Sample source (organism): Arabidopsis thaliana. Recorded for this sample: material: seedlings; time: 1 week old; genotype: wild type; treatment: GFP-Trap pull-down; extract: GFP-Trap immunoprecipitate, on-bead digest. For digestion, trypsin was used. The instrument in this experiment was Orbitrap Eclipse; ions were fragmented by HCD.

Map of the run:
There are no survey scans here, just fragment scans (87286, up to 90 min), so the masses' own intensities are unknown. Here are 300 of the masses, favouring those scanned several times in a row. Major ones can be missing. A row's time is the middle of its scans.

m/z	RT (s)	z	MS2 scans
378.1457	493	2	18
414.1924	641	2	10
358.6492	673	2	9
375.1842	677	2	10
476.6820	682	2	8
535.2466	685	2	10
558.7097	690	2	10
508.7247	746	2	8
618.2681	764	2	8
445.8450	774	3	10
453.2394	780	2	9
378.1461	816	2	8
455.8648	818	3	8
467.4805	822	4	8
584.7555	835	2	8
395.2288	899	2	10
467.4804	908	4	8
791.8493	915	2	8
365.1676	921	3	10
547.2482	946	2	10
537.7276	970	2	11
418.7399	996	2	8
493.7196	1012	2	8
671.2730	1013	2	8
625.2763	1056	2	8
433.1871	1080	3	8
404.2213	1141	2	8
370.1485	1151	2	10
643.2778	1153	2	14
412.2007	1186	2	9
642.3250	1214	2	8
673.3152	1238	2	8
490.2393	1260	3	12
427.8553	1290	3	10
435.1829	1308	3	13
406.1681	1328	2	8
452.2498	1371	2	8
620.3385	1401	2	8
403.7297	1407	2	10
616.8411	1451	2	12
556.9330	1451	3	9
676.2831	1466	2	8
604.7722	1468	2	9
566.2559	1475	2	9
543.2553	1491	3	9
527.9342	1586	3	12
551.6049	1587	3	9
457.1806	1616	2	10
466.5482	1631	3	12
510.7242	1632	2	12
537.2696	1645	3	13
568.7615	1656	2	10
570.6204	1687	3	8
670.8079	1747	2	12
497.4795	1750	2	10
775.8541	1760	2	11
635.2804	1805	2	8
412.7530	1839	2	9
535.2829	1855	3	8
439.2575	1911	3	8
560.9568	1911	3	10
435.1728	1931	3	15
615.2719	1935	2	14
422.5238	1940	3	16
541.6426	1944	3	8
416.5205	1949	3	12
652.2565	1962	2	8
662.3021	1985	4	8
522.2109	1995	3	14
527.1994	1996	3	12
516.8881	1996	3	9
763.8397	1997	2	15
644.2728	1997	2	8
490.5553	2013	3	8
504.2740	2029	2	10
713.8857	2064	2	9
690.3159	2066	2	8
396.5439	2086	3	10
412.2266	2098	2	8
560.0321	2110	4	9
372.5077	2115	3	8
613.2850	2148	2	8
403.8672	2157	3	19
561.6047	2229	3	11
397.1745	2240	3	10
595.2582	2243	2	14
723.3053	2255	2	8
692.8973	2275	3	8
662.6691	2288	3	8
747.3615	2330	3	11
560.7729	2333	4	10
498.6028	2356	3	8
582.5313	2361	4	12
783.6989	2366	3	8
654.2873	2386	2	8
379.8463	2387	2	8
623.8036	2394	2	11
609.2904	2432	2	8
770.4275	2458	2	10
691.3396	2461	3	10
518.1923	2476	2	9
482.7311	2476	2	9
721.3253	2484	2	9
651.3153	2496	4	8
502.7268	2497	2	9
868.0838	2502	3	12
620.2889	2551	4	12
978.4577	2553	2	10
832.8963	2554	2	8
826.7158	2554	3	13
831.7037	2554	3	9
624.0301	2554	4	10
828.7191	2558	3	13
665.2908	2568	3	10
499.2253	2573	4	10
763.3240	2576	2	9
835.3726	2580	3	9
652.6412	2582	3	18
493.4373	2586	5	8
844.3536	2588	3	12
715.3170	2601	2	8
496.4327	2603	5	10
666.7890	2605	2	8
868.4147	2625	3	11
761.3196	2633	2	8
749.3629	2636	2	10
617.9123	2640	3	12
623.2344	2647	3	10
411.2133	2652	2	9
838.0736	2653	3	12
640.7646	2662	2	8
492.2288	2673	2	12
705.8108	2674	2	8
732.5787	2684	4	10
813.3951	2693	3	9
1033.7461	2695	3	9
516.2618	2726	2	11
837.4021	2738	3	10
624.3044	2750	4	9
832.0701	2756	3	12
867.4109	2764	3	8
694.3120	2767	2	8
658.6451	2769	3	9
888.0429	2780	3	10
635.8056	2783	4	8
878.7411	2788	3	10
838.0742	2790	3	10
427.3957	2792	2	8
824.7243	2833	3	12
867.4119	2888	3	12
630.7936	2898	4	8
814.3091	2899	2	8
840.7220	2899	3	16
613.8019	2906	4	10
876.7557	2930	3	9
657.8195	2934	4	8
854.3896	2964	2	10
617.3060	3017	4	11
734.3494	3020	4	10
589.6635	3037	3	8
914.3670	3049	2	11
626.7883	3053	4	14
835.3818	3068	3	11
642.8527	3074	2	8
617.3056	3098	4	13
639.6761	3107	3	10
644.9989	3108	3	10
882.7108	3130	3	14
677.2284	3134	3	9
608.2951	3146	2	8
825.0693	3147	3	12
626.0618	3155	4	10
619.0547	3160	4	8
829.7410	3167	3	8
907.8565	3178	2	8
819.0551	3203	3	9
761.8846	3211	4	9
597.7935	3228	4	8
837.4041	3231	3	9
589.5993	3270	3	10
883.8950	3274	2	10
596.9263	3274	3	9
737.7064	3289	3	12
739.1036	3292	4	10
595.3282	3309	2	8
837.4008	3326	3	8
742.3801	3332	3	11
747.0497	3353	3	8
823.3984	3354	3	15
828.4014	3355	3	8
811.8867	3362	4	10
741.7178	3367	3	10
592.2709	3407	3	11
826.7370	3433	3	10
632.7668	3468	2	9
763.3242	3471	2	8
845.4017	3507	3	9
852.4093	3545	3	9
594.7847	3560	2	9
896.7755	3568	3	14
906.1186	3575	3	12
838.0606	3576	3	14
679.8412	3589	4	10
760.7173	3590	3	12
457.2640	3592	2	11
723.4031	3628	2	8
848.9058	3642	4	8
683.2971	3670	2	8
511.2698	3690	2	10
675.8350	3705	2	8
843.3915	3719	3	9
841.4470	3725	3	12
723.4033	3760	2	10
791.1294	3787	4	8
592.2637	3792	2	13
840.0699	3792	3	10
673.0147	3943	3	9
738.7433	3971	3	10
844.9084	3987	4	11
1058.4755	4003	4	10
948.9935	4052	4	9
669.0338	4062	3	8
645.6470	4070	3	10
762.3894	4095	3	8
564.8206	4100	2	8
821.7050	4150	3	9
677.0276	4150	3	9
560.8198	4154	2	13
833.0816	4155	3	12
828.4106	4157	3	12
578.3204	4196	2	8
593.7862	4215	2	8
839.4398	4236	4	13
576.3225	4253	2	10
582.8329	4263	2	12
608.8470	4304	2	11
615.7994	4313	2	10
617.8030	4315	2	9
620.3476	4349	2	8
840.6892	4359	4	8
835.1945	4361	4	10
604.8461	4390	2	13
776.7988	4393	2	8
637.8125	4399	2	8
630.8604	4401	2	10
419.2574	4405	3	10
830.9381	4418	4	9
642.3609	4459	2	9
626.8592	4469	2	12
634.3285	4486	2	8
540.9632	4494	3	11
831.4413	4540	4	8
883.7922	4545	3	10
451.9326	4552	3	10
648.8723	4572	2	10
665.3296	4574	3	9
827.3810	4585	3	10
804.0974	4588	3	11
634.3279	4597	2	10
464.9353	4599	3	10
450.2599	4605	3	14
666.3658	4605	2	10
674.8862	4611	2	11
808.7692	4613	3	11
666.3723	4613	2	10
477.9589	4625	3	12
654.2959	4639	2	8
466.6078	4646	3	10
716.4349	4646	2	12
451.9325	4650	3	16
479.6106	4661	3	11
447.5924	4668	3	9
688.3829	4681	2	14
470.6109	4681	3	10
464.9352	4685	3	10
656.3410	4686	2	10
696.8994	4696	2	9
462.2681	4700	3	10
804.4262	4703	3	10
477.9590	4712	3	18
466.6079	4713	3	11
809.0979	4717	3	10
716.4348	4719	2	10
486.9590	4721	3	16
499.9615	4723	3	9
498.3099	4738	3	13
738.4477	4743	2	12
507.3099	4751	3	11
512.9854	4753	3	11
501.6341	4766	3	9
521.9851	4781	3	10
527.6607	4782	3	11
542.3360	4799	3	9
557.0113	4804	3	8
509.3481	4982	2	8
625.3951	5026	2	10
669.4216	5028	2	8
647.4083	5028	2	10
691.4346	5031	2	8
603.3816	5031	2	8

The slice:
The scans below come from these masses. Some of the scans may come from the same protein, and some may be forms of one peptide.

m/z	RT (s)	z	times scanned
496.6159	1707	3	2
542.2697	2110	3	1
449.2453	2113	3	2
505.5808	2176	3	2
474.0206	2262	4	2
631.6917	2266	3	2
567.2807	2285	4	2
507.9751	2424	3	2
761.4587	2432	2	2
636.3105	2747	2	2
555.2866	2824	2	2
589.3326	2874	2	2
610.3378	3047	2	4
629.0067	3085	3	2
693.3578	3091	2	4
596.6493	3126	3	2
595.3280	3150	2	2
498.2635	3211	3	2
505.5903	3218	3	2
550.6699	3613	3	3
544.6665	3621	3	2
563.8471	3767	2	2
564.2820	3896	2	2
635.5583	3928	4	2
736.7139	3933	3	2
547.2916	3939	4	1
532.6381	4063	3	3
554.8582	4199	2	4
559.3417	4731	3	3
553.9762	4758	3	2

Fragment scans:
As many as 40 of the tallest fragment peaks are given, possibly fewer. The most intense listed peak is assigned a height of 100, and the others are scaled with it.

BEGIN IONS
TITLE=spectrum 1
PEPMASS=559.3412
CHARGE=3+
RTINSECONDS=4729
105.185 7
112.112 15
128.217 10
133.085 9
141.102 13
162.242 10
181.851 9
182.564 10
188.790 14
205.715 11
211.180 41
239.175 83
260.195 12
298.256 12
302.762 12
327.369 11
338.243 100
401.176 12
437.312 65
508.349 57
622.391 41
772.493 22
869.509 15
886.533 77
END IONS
Interpretation: (+26)-VLVVANPANTNALILK
Confidence: highly likely
Alternative assignments: none found
From: Malate dehydrogenase 1, cytoplasmic (MDH1, P93819) (or a close relative)
Fragment annotation:
- a2, 211.180
- b2, 239.175
- y2, 260.195
- b3, 338.243
- int(ANTN), 401.176
- b4, 437.312
- b5, 508.349
- b6, 622.391
- y7, 772.493
- y8-NH3, 869.509
- y8, 886.533

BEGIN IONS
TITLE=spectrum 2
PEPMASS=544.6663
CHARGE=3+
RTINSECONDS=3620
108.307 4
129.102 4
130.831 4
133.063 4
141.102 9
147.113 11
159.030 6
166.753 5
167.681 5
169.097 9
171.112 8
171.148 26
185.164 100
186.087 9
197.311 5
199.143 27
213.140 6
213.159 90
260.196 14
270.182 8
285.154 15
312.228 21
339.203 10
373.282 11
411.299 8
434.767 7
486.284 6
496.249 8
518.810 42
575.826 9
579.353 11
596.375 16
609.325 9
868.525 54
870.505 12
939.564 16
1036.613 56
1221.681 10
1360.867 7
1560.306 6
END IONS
Interpretation: VLVVANPANT(-h2o)NALILK
Confidence: more likely than not
Alternative assignments: none found
From: Malate dehydrogenase 1, cytoplasmic (MDH1, P93819) (or a close relative), if the peptide is right
Fragment annotation:
- y1-H2O, 129.102
- int(PA-CO), 141.102
- y1, 147.113
- int(PA), 169.097
- int(VA), 171.112
- int(VV-CO), 171.148
- a2, 185.164
- int(AN), 186.087
- int(VV), 199.143
- b2, 213.159
- y2, 260.196
- int(VVA), 270.182
- int(VAN), 285.154
- b3, 312.228
- y3, 373.282
- b4, 411.299
- y8^2, 434.767
- y10^2, 518.810
- y11^2, 575.826
- b6-NH3, 579.353
- b6, 596.375
- y8, 868.525
- y9, 939.564
- y10, 1036.613
- y12, 1221.681

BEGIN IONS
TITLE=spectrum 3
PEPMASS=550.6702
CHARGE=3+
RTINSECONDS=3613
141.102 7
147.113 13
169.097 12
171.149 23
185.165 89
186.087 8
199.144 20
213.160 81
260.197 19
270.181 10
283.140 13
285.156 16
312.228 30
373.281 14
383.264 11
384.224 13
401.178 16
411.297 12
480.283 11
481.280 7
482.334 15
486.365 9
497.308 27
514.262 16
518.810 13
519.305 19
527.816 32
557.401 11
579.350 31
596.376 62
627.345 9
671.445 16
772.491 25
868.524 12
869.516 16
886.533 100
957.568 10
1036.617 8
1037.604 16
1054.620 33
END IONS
Against scan 1, the neutral mass is about 26.01 Da lighter. Recurring here: scan 1's y2, y7 and y8. Shifted by that mass: scan 1's b2 to 213.160, b3 to 312.228, b4 to 411.297, b5 to 482.334, b6 to 596.376.
Interpretation: VLVVANPANTNALILK
Confidence: almost certain
Alternative assignments: none found
From: Malate dehydrogenase 1, cytoplasmic (MDH1, P93819) (or a close relative)
Fragment annotation:
- int(PA-CO), 141.102
- y1, 147.113
- int(PA), 169.097
- int(VV-CO), 171.149
- a2, 185.165
- int(AN), 186.087
- int(VV), 199.144
- b2, 213.160
- y2, 260.197
- int(VVA), 270.181
- int(ANP), 283.140
- int(VAN), 285.156
- b3, 312.228
- y3, 373.281
- int(LVVA), 383.264
- int(VVAN), 384.224
- int(ANTN), 401.178
- b4, 411.297
- b5, 482.334
- y4, 486.365
- y10-H2O^2, 518.810
- y10-NH3^2, 519.305
- y10^2, 527.816
- y5, 557.401
- b6-NH3, 579.350
- b6, 596.376
- y6, 671.445
- y7, 772.491
- y8-H2O, 868.524
- y8-NH3, 869.516
- y8, 886.533
- y9, 957.568
- y10-H2O, 1036.617
- y10-NH3, 1037.604
- y10, 1054.620

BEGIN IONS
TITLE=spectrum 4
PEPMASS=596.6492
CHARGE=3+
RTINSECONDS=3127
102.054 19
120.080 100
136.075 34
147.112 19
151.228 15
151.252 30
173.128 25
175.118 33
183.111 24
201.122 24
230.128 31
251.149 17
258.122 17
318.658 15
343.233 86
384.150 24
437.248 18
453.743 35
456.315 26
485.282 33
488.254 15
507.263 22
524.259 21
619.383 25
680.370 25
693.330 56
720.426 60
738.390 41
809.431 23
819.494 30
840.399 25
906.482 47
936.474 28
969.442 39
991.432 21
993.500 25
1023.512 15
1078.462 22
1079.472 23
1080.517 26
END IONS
Interpretation: HLQQEGFEVTYLPVK
Confidence: almost certain
Alternative assignments: none found
From: Cysteine desulfurase, mitochondrial (NIFS1, O49543)
Fragment annotation:
- imm E, 102.054
- imm F, 120.080
- imm Y, 136.075
- y1, 147.112
- int(VT-CO), 173.128
- int(VT-H2O), 183.111
- int(VT), 201.122
- b2, 251.149
- b5^2, 318.658
- y3, 343.233
- y4, 456.315
- b4, 507.263
- y5, 619.383
- b6, 693.330
- y6, 720.426
- y7, 819.494
- b7, 840.399
- b8, 969.442

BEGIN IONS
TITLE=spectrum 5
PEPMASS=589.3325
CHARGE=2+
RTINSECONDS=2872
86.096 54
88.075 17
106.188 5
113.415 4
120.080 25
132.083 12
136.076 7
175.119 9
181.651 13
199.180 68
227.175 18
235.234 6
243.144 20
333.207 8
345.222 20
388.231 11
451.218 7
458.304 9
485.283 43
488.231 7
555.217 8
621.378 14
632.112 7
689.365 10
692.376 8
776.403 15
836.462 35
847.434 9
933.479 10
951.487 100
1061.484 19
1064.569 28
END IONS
Interpretation: ILDSQYIGIR
Confidence: almost certain
Alternative assignments: none found
From: OVARIAN TUMOR DOMAIN-containing deubiquitinating enzyme 1 (OTU1, Q8LG98)
Fragment annotation:
- imm L/I, 86.096
- imm Y, 136.076
- y1, 175.119
- a2, 199.180
- b2, 227.175
- y3, 345.222
- y4, 458.304
- y5, 621.378
- y7, 836.462
- y8-H2O, 933.479
- y8, 951.487
- y9, 1064.569

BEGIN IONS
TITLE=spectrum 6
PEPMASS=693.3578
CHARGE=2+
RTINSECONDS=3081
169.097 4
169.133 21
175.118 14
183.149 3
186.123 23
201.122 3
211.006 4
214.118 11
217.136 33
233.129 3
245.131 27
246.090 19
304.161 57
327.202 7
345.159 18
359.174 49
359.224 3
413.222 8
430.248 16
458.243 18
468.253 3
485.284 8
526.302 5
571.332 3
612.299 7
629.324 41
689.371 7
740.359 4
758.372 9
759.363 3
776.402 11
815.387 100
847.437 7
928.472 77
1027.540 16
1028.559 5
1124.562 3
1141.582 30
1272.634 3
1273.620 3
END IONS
Interpretation: IMNVLGEPIDER
Confidence: almost certain
Alternative assignments: none found
From: ATP synthase subunit beta-1, mitochondrial (At5g08670, P83483) (or a close relative)
Fragment annotation:
- y1, 175.118
- int(NV-CO), 186.123
- int(NV), 214.118
- a2, 217.136
- b2, 245.131
- int(MN), 246.090
- y2, 304.161
- int(NVL), 327.202
- int(MNV), 345.159
- b3, 359.174
- a4, 430.248
- b4, 458.243
- b5, 571.332
- y5-NH3, 612.299
- y5, 629.324
- b7-NH3, 740.359
- y6, 758.372
- y7, 815.387
- y8, 928.472
- y9, 1027.540
- y10-NH3, 1124.562
- y10, 1141.582
- y11, 1272.634

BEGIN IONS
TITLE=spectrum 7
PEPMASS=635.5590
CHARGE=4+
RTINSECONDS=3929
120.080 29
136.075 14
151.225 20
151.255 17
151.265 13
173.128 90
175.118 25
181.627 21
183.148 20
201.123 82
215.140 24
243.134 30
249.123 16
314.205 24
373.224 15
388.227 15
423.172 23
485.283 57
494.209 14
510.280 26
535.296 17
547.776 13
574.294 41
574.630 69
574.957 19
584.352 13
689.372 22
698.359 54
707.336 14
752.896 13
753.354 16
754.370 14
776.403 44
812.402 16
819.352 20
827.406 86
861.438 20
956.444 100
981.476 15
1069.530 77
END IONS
Interpretation: FEDQEGLPPIMTSLEVQDHPTR
Confidence: highly likely
Alternative assignments: none found
From: ATP synthase subunit beta-1, mitochondrial (At5g08670, P83483) (or a close relative)
Fragment annotation:
- imm F, 120.080
- y1, 175.118
- a2, 249.123
- y3, 373.224
- y4, 510.280
- y9^2, 547.776
- y15^3, 574.294
- y15^3 iso1, 574.630
- y12^2, 707.336
- y6, 753.354
- y14^2, 812.402
- b7, 819.352
- y8, 981.476

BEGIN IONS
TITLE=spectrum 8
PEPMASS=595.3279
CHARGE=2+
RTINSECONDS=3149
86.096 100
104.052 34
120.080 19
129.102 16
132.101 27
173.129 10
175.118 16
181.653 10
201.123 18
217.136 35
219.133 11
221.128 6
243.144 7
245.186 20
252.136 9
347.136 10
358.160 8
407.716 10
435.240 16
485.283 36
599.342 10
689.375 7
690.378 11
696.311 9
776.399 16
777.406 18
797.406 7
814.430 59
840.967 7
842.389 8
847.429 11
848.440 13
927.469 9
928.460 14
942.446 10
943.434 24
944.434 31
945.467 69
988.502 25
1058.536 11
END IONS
Interpretation: LKEEVTNMII
Confidence: almost certain
Alternative assignments: none found
From: Protein ECERIFERUM 2 (CER2, Q39048)
Fragment annotation:
- imm L/I, 86.096
- imm M, 104.052
- y1, 132.101
- int(VT-CO), 173.129
- int(VT), 201.123
- y2, 245.186
- int(TNM), 347.136
- int(EEV), 358.160
- b7^2, 407.716
- b5, 599.342
- y6, 690.378
- b7-NH3, 797.406
- b7, 814.430
- b8-H2O, 927.469
- b8-NH3, 928.460
- b8, 945.467
- b9, 1058.536

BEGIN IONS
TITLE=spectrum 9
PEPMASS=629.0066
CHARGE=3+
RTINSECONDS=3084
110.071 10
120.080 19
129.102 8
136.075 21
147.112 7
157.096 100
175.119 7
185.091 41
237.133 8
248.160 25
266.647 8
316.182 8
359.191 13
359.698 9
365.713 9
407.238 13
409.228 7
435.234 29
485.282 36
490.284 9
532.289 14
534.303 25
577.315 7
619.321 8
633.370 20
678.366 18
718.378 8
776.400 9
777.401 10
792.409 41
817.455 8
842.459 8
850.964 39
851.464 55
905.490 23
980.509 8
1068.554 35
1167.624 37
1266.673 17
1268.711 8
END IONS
Interpretation: SPPSLHVVYINTSLETK
Confidence: almost certain
Alternative assignments: none found
From: Quinolinate synthase, chloroplastic (QS, Q9FGS4)
Fragment annotation:
- imm H, 110.071
- y1-H2O, 129.102
- imm Y, 136.075
- y1, 147.112
- a2, 157.096
- b2, 185.091
- y4-NH3^2, 237.133
- y2, 248.160
- y3-H2O, 359.191
- b7^2, 359.698
- b8^2, 409.228
- int(PSLH), 435.234
- y4, 490.284
- int(PPSLH), 532.289
- int(PSLHV), 534.303
- y5, 577.315
- b6, 619.321
- int(PSLHVV), 633.370
- y6, 678.366
- b7, 718.378
- y7, 792.409
- b8, 817.455
- y15-NH3^2, 842.459
- y15^2, 850.964
- y15^2 iso1, 851.464
- y8, 905.490
- b9, 980.509
- y9, 1068.554
- y10, 1167.624
- y11, 1266.673

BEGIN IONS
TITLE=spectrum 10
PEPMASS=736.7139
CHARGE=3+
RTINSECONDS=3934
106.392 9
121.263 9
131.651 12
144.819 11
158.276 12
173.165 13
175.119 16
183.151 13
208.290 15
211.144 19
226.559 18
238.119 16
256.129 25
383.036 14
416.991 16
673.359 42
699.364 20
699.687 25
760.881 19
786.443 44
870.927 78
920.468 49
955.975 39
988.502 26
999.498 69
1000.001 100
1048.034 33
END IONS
Interpretation: IPSAVGYQPTLASDLGALQER, carrying a sodium ion in place of a proton (+21.982 Da) at an undetermined site
Confidence: about even
Alternative assignments: none found
From: ATP synthase subunit beta-1, mitochondrial (At5g08670, P83483) (or a close relative), if the peptide is right
Fragment annotation:
- y1, 175.119
- a2, 183.151
- b2, 211.144
- int(PSA-H2O), 238.119
- int(PSA), 256.129
- y6, 673.359
- y14^2, 760.881
- y7, 786.443
- y16^2, 870.927
- y17^2, 920.468
- y18^2, 955.975
- y19^2, 999.498
- y19^2 iso1, 1000.001
- y20^2, 1048.034

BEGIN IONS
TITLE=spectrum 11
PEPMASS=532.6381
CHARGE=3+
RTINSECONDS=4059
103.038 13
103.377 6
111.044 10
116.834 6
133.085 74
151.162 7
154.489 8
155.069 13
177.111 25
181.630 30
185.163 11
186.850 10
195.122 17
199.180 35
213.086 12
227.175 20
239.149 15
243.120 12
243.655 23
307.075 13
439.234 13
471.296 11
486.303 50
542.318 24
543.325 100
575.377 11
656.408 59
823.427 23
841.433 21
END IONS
Interpretation: ILVTDPDSVLGPLTR
Confidence: highly likely
Alternative assignments: none found
From: Eukaryotic translation initiation factor 2 subunit alpha homolog (At2g40290, Q9SIZ2)
Fragment annotation:
- a2, 199.180
- int(DP), 213.086
- b2, 227.175
- y4^2, 243.655
- y4, 486.303
- b5, 542.318
- y5, 543.325
- y6, 656.408
- b8, 841.433

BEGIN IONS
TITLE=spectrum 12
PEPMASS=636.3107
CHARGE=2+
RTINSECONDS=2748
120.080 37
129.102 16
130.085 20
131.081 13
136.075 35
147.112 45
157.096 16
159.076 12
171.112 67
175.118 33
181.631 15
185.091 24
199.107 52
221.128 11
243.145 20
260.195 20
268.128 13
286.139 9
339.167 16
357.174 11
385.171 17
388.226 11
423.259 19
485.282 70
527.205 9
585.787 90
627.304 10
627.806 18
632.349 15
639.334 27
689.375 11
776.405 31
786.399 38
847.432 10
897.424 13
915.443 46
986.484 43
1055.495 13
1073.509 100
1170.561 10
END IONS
Interpretation: TPSAEFSEYIK
Confidence: almost certain
Alternative assignments: none found
From: Phosphoethanolamine N-methyltransferase 1 (NMT1, Q9FR44)
Fragment annotation:
- imm F, 120.080
- y1-H2O, 129.102
- y1-NH3, 130.085
- int(SA-CO), 131.081
- imm Y, 136.075
- y1, 147.112
- int(PS-CO), 157.096
- int(SA), 159.076
- a2, 171.112
- int(PS), 185.091
- b2, 199.107
- y2, 260.195
- b3-H2O, 268.128
- b3, 286.139
- b4-H2O, 339.167
- b4, 357.174
- int(PSAE), 385.171
- y3, 423.259
- y10^2, 585.787
- precursor-H2O^2, 627.304
- y5, 639.334
- y6, 786.399
- y7-H2O, 897.424
- y7, 915.443
- y8, 986.484
- y9-H2O, 1055.495
- y9, 1073.509
- y10, 1170.561

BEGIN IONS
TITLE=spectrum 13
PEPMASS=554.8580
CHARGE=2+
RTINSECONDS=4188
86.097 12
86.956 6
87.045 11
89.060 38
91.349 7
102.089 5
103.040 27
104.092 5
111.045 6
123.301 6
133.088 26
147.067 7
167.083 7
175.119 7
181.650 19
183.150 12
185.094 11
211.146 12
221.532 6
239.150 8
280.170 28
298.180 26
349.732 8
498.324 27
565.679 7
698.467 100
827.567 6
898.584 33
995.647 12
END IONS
Interpretation: LPSLPLLTVR
Confidence: almost certain
Alternative assignments: none found
From: UDP-glycosyltransferase 75D1 (UGT75D1, O23406)
Fragment annotation:
- imm L/I, 86.097
- int(PS-H2O), 167.083
- y1, 175.119
- a2, 183.150
- int(PS), 185.094
- b2, 211.146
- b3-H2O, 280.170
- b3, 298.180
- y6^2, 349.732
- y9^2, 498.324
- y6, 698.467
- y8, 898.584
- y9, 995.647

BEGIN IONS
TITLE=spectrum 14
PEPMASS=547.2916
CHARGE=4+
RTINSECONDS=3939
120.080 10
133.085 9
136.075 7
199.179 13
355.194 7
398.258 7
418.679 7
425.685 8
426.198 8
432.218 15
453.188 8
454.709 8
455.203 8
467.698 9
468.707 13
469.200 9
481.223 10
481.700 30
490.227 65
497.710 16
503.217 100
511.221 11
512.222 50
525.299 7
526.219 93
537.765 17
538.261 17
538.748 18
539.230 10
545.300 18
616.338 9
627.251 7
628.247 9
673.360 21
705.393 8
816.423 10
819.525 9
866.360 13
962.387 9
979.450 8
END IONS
Interpretation: IPSAVGYQPTLASDLGALQER
Confidence: highly likely
Alternative assignments: none found
From: ATP synthase subunit beta-1, mitochondrial (At5g08670, P83483) (or a close relative)
Fragment annotation:
- imm Y, 136.075
- y3, 432.218
- b6, 525.299
- y4, 545.300
- y5, 616.338
- y6, 673.360
- b8, 816.423

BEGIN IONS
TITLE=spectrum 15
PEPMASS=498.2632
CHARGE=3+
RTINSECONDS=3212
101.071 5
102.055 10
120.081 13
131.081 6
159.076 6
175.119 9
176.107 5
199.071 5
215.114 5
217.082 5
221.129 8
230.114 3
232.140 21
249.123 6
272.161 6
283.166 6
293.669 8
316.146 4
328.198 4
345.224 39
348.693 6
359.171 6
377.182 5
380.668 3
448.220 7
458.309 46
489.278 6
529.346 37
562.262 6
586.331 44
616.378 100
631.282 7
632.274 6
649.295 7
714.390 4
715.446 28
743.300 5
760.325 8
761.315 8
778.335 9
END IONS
Interpretation: FTQANSEVSALLGR
Confidence: almost certain
Alternative assignments: none found
From: ATP synthase subunit beta-1, mitochondrial (At5g08670, P83483) (or a close relative)
Fragment annotation:
- imm Q, 101.071
- imm E, 102.055
- imm F, 120.081
- int(SA-CO), 131.081
- int(SA), 159.076
- y1, 175.119
- int(SE-H2O), 199.071
- y2-NH3, 215.114
- int(SE), 217.082
- a2, 221.129
- int(TQ), 230.114
- y2, 232.140
- b2, 249.123
- int(SAL), 272.161
- y3-NH3, 328.198
- y3, 345.224
- b3-H2O, 359.171
- b3, 377.182
- b4, 448.220
- y4, 458.309
- y5, 529.346
- b5, 562.262
- y6, 616.378
- b6-H2O, 631.282
- b6, 649.295
- y7, 715.446
- b7-H2O, 760.325
- b7-NH3, 761.315
- b7, 778.335

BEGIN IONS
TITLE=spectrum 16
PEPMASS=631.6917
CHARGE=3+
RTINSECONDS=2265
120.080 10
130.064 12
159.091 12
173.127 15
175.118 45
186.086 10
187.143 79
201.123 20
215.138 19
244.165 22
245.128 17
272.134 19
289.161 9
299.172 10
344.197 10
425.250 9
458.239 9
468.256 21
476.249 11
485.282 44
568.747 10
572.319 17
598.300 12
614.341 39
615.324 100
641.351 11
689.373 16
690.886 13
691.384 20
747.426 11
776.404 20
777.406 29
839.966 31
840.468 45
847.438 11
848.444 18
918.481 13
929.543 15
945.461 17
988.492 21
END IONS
Interpretation: TLGQLVSGHAPTKPVYPK
Confidence: highly likely
Alternative assignments: none found
From: Protein ECERIFERUM 2 (CER2, Q39048)
Fragment annotation:
- a2, 187.143
- b2, 215.138
- y2, 244.165
- int(LGQ), 299.172
- y12^2, 641.351
- y13^2, 690.886
- y13^2 iso1, 691.384
- y14^2, 747.426
- y16^2, 839.966
- y16^2 iso1, 840.468
- y8, 929.543

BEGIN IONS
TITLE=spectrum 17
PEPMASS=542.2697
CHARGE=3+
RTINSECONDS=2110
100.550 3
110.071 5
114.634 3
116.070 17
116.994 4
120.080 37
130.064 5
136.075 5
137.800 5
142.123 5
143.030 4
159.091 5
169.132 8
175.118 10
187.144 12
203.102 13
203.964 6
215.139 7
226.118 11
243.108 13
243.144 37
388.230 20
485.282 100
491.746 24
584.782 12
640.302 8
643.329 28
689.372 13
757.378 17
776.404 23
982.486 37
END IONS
Interpretation: LTNQWPQNPSHFR
Confidence: almost certain
Alternative assignments: none found
From: 2-oxoglutarate (2OG) and Fe(II)-dependent oxygenase superfamily protein (At3g19000, Q9LJ66)
Fragment annotation:
- imm H, 110.071
- imm F, 120.080
- imm W, 159.091
- y1, 175.118
- a2, 187.144
- b2, 215.139
- int(PQ), 226.118
- int(NQ), 243.108
- y8^2, 491.746
- y9^2, 584.782
- y10-NH3^2, 640.302
- b5, 643.329
- y6, 757.378
- b8, 982.486

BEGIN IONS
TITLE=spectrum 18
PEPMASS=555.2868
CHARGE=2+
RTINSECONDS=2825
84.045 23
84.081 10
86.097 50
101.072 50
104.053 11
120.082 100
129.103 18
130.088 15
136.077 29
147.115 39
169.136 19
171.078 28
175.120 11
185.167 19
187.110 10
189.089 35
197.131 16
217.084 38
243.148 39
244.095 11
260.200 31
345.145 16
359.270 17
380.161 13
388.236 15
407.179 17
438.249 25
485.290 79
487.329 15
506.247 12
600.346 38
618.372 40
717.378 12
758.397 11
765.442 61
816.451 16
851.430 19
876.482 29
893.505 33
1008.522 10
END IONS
Interpretation: TDQFMQVLK
Confidence: almost certain
Alternative assignments: none found
From: Phosphoethanolamine N-methyltransferase 1 (NMT1, Q9FR44)
Fragment annotation:
- imm Q-NH3, 84.045
- imm K-NH3, 84.081
- imm L/I, 86.097
- imm Q, 101.072
- imm M, 104.053
- imm F, 120.082
- y1-H2O, 129.103
- y1-NH3, 130.088
- y1, 147.115
- a2, 189.089
- b2, 217.084
- int(DQ), 244.095
- y2, 260.200
- b3, 345.145
- y3, 359.270
- int(QFM), 407.179
- y4, 487.329
- int(FMQV), 506.247
- y5, 618.372
- y6, 765.442
- y7-NH3, 876.482
- y7, 893.505
- y8, 1008.522

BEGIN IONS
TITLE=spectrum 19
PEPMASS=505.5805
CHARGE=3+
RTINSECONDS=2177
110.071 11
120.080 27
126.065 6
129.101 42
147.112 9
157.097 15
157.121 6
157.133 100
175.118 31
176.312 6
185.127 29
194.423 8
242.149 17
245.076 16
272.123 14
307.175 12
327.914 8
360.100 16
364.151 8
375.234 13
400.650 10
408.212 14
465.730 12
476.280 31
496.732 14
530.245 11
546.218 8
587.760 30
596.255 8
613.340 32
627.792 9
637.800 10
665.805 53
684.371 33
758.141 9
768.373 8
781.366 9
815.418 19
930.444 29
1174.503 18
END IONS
Interpretation: ALGVDEDMAHTSIR
Confidence: almost certain
Alternative assignments: none found
From: Cysteine desulfurase, mitochondrial (NIFS1, O49543)
Fragment annotation:
- imm H, 110.071
- int(GV-CO), 129.101
- int(GV), 157.097
- a2, 157.133
- y1, 175.118
- b2, 185.127
- b3, 242.149
- int(DE), 245.076
- int(GVD), 272.123
- y5^2, 307.175
- int(DED), 360.100
- y3, 375.234
- y7^2, 408.212
- y8^2, 465.730
- y4, 476.280
- y9^2, 530.245
- y10^2, 587.760
- y5, 613.340
- y12^2, 665.805
- y6, 684.371
- y7, 815.418
- y8, 930.444
- y10, 1174.503

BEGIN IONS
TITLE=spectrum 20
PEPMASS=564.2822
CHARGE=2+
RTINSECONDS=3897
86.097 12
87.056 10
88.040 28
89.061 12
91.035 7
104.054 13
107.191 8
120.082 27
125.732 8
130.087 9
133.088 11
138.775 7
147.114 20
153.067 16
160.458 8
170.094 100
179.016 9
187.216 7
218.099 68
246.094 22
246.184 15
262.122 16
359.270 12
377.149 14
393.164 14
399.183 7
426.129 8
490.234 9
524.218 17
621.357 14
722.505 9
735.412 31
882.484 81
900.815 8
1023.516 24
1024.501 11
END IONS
Interpretation: NMFNFDLVK
Confidence: almost certain
Alternative assignments: none found
From: Leucine-rich repeat protein FLOR 1 (FLR1, Q9LH52)
Fragment annotation:
- imm L/I, 86.097
- a1, 87.056
- imm D, 88.040
- imm M, 104.054
- imm F, 120.082
- y1-NH3, 130.087
- y1, 147.114
- a2, 218.099
- b2, 246.094
- y2, 246.184
- int(FN), 262.122
- y3, 359.270
- int(NFD), 377.149
- b3, 393.164
- int(NFDL), 490.234
- int(FNFD), 524.218
- y6, 735.412
- y7, 882.484

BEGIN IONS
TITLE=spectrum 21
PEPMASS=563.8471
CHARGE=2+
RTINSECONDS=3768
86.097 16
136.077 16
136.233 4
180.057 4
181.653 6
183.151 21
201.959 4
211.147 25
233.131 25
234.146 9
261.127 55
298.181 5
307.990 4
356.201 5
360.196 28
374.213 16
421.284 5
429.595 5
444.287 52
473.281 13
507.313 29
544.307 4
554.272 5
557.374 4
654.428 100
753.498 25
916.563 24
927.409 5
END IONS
Interpretation: LPYVPLPLSK
Confidence: almost certain
Alternative assignments: none found
From: 4-hydroxy-tetrahydrodipicolinate synthase 2, chloroplastic (DHDPS2, Q9FVC8) (or a close relative)
Fragment annotation:
- imm L/I, 86.097
- imm Y, 136.077
- a2, 183.151
- b2, 211.147
- int(PY-CO), 233.131
- y2, 234.146
- int(PY), 261.127
- int(PLS), 298.181
- b3-H2O, 356.201
- int(PYV), 360.196
- b3, 374.213
- int(PLPL), 421.284
- y4, 444.287
- b4, 473.281
- y9^2, 507.313
- y5, 557.374
- y6, 654.428
- y7, 753.498
- y8, 916.563

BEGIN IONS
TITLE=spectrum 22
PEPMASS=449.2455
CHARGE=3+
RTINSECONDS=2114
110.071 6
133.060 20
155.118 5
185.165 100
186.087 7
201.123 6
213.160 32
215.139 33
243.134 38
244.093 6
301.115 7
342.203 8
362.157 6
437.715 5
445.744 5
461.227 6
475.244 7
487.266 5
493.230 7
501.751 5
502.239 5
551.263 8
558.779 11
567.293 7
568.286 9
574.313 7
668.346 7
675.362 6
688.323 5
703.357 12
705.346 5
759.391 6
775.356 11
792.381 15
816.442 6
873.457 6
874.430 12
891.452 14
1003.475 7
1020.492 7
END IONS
Interpretation: LVLEVSHHLGQN
Confidence: almost certain
Alternative assignments: none found
From: ATP synthase subunit beta-1, mitochondrial (At5g08670, P83483) (or a close relative)
Fragment annotation:
- imm H, 110.071
- y1, 133.060
- a2, 185.165
- int(GQ), 186.087
- b2, 213.160
- int(LE-CO), 215.139
- int(LE), 243.134
- y2-NH3, 244.093
- y3-NH3, 301.115
- int(VLE), 342.203
- int(SHH), 362.157
- y8-NH3^2, 437.715
- int(VSHH), 461.227
- int(SHHL), 475.244
- y9-H2O^2, 501.751
- y9-NH3^2, 502.239
- y5-NH3, 551.263
- y10-NH3^2, 558.779
- y10^2, 567.293
- y5, 568.286
- y6-NH3, 688.323
- y6, 705.346
- y7-NH3, 775.356
- y7, 792.381
- y8-NH3, 874.430
- y8, 891.452
- y9-NH3, 1003.475
- y9, 1020.492

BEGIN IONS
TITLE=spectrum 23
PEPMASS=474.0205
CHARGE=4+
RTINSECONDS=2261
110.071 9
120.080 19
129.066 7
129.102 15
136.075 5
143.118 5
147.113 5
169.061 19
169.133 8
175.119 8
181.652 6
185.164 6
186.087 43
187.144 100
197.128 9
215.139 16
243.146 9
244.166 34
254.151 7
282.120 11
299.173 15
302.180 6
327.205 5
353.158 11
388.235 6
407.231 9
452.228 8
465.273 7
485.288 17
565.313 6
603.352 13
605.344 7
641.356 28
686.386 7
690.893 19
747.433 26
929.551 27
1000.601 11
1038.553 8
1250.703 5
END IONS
The same neutral mass as scan 16, at another charge and at about the same time. Shared peaks include that scan's b2, y2, y8, y12^2, y13^2 and y14^2.
Interpretation: TLGQLVSGHAPTKPVYPK
Confidence: almost certain
Alternative assignments: none found
From: Protein ECERIFERUM 2 (CER2, Q39048)
Fragment annotation:
- imm H, 110.071
- y1-H2O, 129.102
- imm Y, 136.075
- y1, 147.113
- int(GQ), 186.087
- a2, 187.144
- b2-H2O, 197.128
- b2, 215.139
- y2, 244.166
- b3-H2O, 254.151
- int(SGH), 282.120
- int(LGQ), 299.173
- y5^2, 302.180
- int(PTK), 327.205
- int(SGHA), 353.158
- y3, 407.231
- y8^2, 465.273
- y5, 603.352
- y12^2, 641.356
- int(PTKPVY), 686.386
- y13^2, 690.893
- y14^2, 747.433
- y8, 929.551
- y9, 1000.601

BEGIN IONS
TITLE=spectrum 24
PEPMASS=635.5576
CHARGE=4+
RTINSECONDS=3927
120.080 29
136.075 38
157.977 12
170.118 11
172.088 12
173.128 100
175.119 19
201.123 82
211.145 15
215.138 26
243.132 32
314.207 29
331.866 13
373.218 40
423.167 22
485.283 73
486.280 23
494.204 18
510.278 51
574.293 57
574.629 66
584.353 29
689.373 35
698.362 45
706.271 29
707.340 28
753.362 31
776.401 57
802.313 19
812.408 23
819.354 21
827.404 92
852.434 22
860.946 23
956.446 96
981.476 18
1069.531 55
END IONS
Same precursor as scan 7 and at about the same time. Recurring here: that scan's y1, y3, y4, y6, y8, y12^2, y14^2 and y15^3.
Interpretation: FEDQEGLPPIMTSLEVQDHPTR
Confidence: highly likely
Alternative assignments: none found
From: ATP synthase subunit beta-1, mitochondrial (At5g08670, P83483) (or a close relative)
Fragment annotation:
- imm F, 120.080
- y1, 175.119
- y3, 373.218
- y4, 510.278
- y15^3, 574.293
- y15^3 iso1, 574.629
- b6, 706.271
- y12^2, 707.340
- y6, 753.362
- b7-NH3, 802.313
- y14^2, 812.408
- b7, 819.354
- y7, 852.434
- y15^2, 860.946
- y8, 981.476

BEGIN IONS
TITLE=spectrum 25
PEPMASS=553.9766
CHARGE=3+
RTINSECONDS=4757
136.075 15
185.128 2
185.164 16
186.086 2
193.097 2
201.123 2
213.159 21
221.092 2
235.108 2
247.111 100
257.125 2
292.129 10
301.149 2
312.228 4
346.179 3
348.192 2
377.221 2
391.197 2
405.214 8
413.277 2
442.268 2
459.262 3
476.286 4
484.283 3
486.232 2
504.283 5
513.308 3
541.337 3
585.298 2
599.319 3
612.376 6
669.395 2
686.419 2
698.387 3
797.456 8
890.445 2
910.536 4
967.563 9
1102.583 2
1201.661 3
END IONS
Interpretation: VLVTGAAGQIGYALVPM
Confidence: almost certain
Alternative assignments: none found
From: Malate dehydrogenase 1, cytoplasmic (MDH1, P93819) (or a close relative)
Fragment annotation:
- imm Y, 136.075
- int(AL), 185.128
- a2, 185.164
- int(GQ), 186.086
- int(GY-CO), 193.097
- int(VT), 201.123
- b2, 213.159
- int(GY), 221.092
- int(YA), 235.108
- y2, 247.111
- int(AGQ), 257.125
- int(GYA), 292.129
- int(TGAA), 301.149
- b3, 312.228
- y3, 346.179
- int(YAL), 348.192
- int(IGYA), 405.214
- b4, 413.277
- y4, 459.262
- b6, 541.337
- b7, 612.376
- b8, 669.395
- b9, 797.456
- b10, 910.536
- b11, 967.563
- b13, 1201.661

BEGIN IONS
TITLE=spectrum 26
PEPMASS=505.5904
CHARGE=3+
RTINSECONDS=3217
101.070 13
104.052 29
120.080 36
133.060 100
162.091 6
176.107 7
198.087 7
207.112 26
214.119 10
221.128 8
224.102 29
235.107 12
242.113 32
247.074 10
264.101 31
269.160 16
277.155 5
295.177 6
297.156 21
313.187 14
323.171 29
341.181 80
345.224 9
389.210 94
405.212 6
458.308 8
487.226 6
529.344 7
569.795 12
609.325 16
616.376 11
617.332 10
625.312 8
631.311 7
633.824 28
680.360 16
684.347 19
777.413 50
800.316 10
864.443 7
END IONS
Relative to scan 15, this peptide measures about 21.98 Da heavier. The peaks in common include that scan's y3, y4, y5 and y6. Moved by the same mass: that scan's b7 to 800.316.
Interpretation: FTQANSEVSALLGR with a sodium ion in place of a proton (+21.982 Da); the site is not settled
Confidence: highly likely
Alternative assignments: none found
From: ATP synthase subunit beta-1, mitochondrial (At5g08670, P83483) (or a close relative)
Fragment annotation:
- imm Q, 101.070
- imm F, 120.080
- a2, 221.128
- y3, 345.224
- y4, 458.308
- y5, 529.344
- y11^2, 569.795
- y6, 616.376
- y12-NH3^2, 625.312
- y12^2, 633.824
- y13^2, 684.347
- b7, 800.316

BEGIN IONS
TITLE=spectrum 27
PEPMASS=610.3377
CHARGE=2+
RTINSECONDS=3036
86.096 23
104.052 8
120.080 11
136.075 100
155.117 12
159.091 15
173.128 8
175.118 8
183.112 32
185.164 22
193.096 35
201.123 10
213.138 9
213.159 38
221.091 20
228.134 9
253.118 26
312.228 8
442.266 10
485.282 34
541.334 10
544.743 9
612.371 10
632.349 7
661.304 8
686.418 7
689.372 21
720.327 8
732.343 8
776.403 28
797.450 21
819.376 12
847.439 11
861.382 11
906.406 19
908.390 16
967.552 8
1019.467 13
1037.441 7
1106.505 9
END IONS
Compared with scan 25, the neutral mass is about 440.25 Da lighter. Shared peaks include that scan's b2, b3, b6, b7, b9 and b11.
Interpretation: VLVTGAAGQIGYA
Confidence: almost certain
Alternative assignments: none found
From: Malate dehydrogenase 1, cytoplasmic (MDH1, P93819) (or a close relative)
Fragment annotation:
- imm L/I, 86.096
- imm Y, 136.075
- a2, 185.164
- b2, 213.159
- y2, 253.118
- b3, 312.228
- b6, 541.334
- b7, 612.371
- b9, 797.450
- b11, 967.552

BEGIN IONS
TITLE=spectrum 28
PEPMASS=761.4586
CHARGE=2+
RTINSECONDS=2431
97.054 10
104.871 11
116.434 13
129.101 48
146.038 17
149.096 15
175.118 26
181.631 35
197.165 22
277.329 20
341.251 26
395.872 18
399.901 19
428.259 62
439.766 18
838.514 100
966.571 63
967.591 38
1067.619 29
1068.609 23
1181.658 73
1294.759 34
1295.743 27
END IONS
Interpretation: KVLNTGAPITVPVGR
Confidence: almost certain
Alternative assignments: none found
From: ATP synthase subunit beta-1, mitochondrial (At5g08670, P83483) (or a close relative)
Fragment annotation:
- y1, 175.118
- b3, 341.251
- y4, 428.259
- y8, 838.514
- y10, 966.571
- y11, 1067.619
- y12, 1181.658
- y13, 1294.759

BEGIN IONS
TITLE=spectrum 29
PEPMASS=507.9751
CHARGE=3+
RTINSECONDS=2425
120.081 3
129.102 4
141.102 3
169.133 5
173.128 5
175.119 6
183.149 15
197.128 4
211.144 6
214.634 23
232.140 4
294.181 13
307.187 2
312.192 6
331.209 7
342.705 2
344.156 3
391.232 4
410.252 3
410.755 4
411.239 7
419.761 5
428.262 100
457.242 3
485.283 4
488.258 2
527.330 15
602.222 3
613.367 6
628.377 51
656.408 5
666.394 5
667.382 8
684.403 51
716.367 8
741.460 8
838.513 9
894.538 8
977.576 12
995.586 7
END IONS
The same neutral mass as scan 28, in a different charge state and at about the same time. Shared peaks include scan 28's y1, y4 and y8.
Interpretation: KVLNTGAPITVPVGR
Confidence: almost certain
Alternative assignments: none found
From: ATP synthase subunit beta-1, mitochondrial (At5g08670, P83483) (or a close relative)
Fragment annotation:
- int(VP-CO), 169.133
- y1, 175.119
- int(VP), 197.128
- b2-NH3, 211.144
- y4^2, 214.634
- y2, 232.140
- int(PIT-H2O), 294.181
- b6^2, 307.187
- int(PIT), 312.192
- y3, 331.209
- b7^2, 342.705
- int(NTGA), 344.156
- b8^2, 391.232
- y4-H2O, 410.252
- y8-H2O^2, 410.755
- y4-NH3, 411.239
- y8^2, 419.761
- y4, 428.262
- y5, 527.330
- b6, 613.367
- y6, 628.377
- a7, 656.408
- b7-H2O, 666.394
- b7-NH3, 667.382
- b7, 684.403
- y7, 741.460
- y8, 838.513
- b9, 894.538
- b10-H2O, 977.576
- b10, 995.586

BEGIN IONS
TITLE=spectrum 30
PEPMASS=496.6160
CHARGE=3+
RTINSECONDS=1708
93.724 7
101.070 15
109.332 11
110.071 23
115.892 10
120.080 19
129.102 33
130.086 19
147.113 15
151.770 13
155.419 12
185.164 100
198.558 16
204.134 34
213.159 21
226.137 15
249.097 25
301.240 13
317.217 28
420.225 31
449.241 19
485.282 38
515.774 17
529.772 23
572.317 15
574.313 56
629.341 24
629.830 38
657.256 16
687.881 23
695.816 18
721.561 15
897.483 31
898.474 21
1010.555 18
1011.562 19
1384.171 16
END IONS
Interpretation: LVQHLSQDHLLGK
Confidence: almost certain
Alternative assignments: none found
From: D-cysteine desulfhydrase 2, mitochondrial (At3g26115, A1L4V7)
Fragment annotation:
- imm Q, 101.070
- imm H, 110.071
- y1-H2O, 129.102
- y1-NH3, 130.086
- y1, 147.113
- a2, 185.164
- y2, 204.134
- b2, 213.159
- y3, 317.217
- y8^2, 449.241
- b9^2, 529.772
- y10^2, 574.313
- y11-H2O^2, 629.341
- y11-NH3^2, 629.830
- y12^2, 687.881
- y8, 897.483
- y9, 1010.555
- y9 iso1, 1011.562

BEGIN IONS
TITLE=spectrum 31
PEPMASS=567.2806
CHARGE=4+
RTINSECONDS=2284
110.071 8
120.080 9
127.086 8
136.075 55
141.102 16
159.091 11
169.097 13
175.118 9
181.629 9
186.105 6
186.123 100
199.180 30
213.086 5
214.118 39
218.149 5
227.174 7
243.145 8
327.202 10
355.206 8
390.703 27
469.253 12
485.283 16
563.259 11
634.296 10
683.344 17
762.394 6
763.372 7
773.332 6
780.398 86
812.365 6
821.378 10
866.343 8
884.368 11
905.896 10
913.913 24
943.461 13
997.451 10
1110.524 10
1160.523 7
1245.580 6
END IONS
Interpretation: NVIIWGNHSSSQYPDVNHAK
Confidence: almost certain
Alternative assignments: none found
From: Malate dehydrogenase 1, cytoplasmic (MDH1, P93819)
Fragment annotation:
- imm H, 110.071
- imm Y, 136.075
- imm W, 159.091
- a2, 186.123
- int(II-CO), 199.180
- int(PD), 213.086
- b2, 214.118
- y2, 218.149
- int(II), 227.174
- b3, 327.202
- y3, 355.206
- y7^2, 390.703
- y4, 469.253
- int(PDVNH), 563.259
- int(PDVNHA), 634.296
- y6, 683.344
- y7-H2O, 762.394
- y7-NH3, 763.372
- y7, 780.398
- y15-NH3^2, 812.365
- y16^2, 913.913
- y8, 943.461
- y11, 1245.580

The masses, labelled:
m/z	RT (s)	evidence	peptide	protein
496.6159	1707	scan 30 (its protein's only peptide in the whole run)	LVQHLSQDHLLGK	At3g26115 (rests on one peptide)
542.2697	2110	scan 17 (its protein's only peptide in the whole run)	LTNQWPQNPSHFR	2-oxoglutarate (2OG) and Fe(II)-dependent oxygenase superfamily protein (Q9LJ66) (rests on one peptide)
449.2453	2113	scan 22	LVLEVSHHLGQN	At5g08670 (or a close relative)
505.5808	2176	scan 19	ALGVDEDMAHTSIR	NIFS1
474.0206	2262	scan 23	TLGQLVSGHAPTKPVYPK	CER2
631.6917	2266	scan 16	TLGQLVSGHAPTKPVYPK	CER2
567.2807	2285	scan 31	NVIIWGNHSSSQYPDVNHAK	MDH1
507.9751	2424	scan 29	KVLNTGAPITVPVGR	At5g08670 (or a close relative)
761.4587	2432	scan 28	KVLNTGAPITVPVGR	At5g08670 (or a close relative)
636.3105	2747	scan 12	TPSAEFSEYIK	NMT1
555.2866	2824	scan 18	TDQFMQVLK	NMT1
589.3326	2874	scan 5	ILDSQYIGIR	OTU1
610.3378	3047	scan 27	VLVTGAAGQIGYA	MDH1 (or a close relative)
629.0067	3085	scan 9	SPPSLHVVYINTSLETK	QS
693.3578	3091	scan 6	IMNVLGEPIDER	At5g08670 (or a close relative)
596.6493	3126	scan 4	HLQQEGFEVTYLPVK	NIFS1
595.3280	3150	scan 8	LKEEVTNMII	CER2
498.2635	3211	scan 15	FTQANSEVSALLGR	At5g08670 (or a close relative)
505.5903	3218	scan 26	FTQANSEVSALLGR plus a sodium ion in place of a proton (+21.982 Da), site not determined	At5g08670 (or a close relative)
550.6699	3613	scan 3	VLVVANPANTNALILK	MDH1 (or a close relative)
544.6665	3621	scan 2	VLVVANPANT(-h2o)NALILK (uncertain)	MDH1 (or a close relative), if the peptide is right
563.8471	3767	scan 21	LPYVPLPLSK	DHDPS2 (or a close relative)
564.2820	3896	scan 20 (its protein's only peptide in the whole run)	NMFNFDLVK	FLR1 (rests on one peptide)
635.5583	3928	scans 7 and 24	FEDQEGLPPIMTSLEVQDHPTR	At5g08670 (or a close relative)
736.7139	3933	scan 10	IPSAVGYQPTLASDLGALQER with a sodium ion in place of a proton (+21.982 Da); the site is not settled (only a guess)	At5g08670 (or a close relative), if the peptide is right
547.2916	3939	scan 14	IPSAVGYQPTLASDLGALQER	At5g08670 (or a close relative)
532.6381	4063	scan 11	ILVTDPDSVLGPLTR	At2g40290
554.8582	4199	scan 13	LPSLPLLTVR	UGT75D1
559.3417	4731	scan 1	(+26)-VLVVANPANTNALILK	MDH1 (or a close relative)
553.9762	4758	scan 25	VLVTGAAGQIGYALVPM	MDH1 (or a close relative)

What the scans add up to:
- Scans 1, 3, 25, 27 and 31: 4 peptides of Malate dehydrogenase 1, cytoplasmic (MDH1, P93819). These scans cover residues 8-24, 127-142 and 181-200 of its 332 residues. 3 of the peptides could also come from a close relative. Scan 2 may belong here too.
- Scans 4 and 19: 2 peptides of Cysteine desulfurase, mitochondrial (NIFS1, O49543). These scans cover residues 161-175 and 390-403 of its 453 residues.
- Scans 6, 7, 14, 15, 22, 24, 26, 28 and 29: 6 peptides of ATP synthase subunit beta-1, mitochondrial (At5g08670, P83483). These scans cover residues 98-131, 149-163, 169-180 and 338-372 of its 556 residues. Each could also come from a close relative. Scan 10 may belong here too.
- Scans 8, 16 and 23: 2 peptides of Protein ECERIFERUM 2 (CER2, Q39048). These scans cover residues 180-197 and 412-421 of its 421 residues.
- Scans 12 and 18: 2 peptides of Phosphoethanolamine N-methyltransferase 1 (NMT1, Q9FR44). These scans cover residues 392-402 and 432-440 of its 491 residues.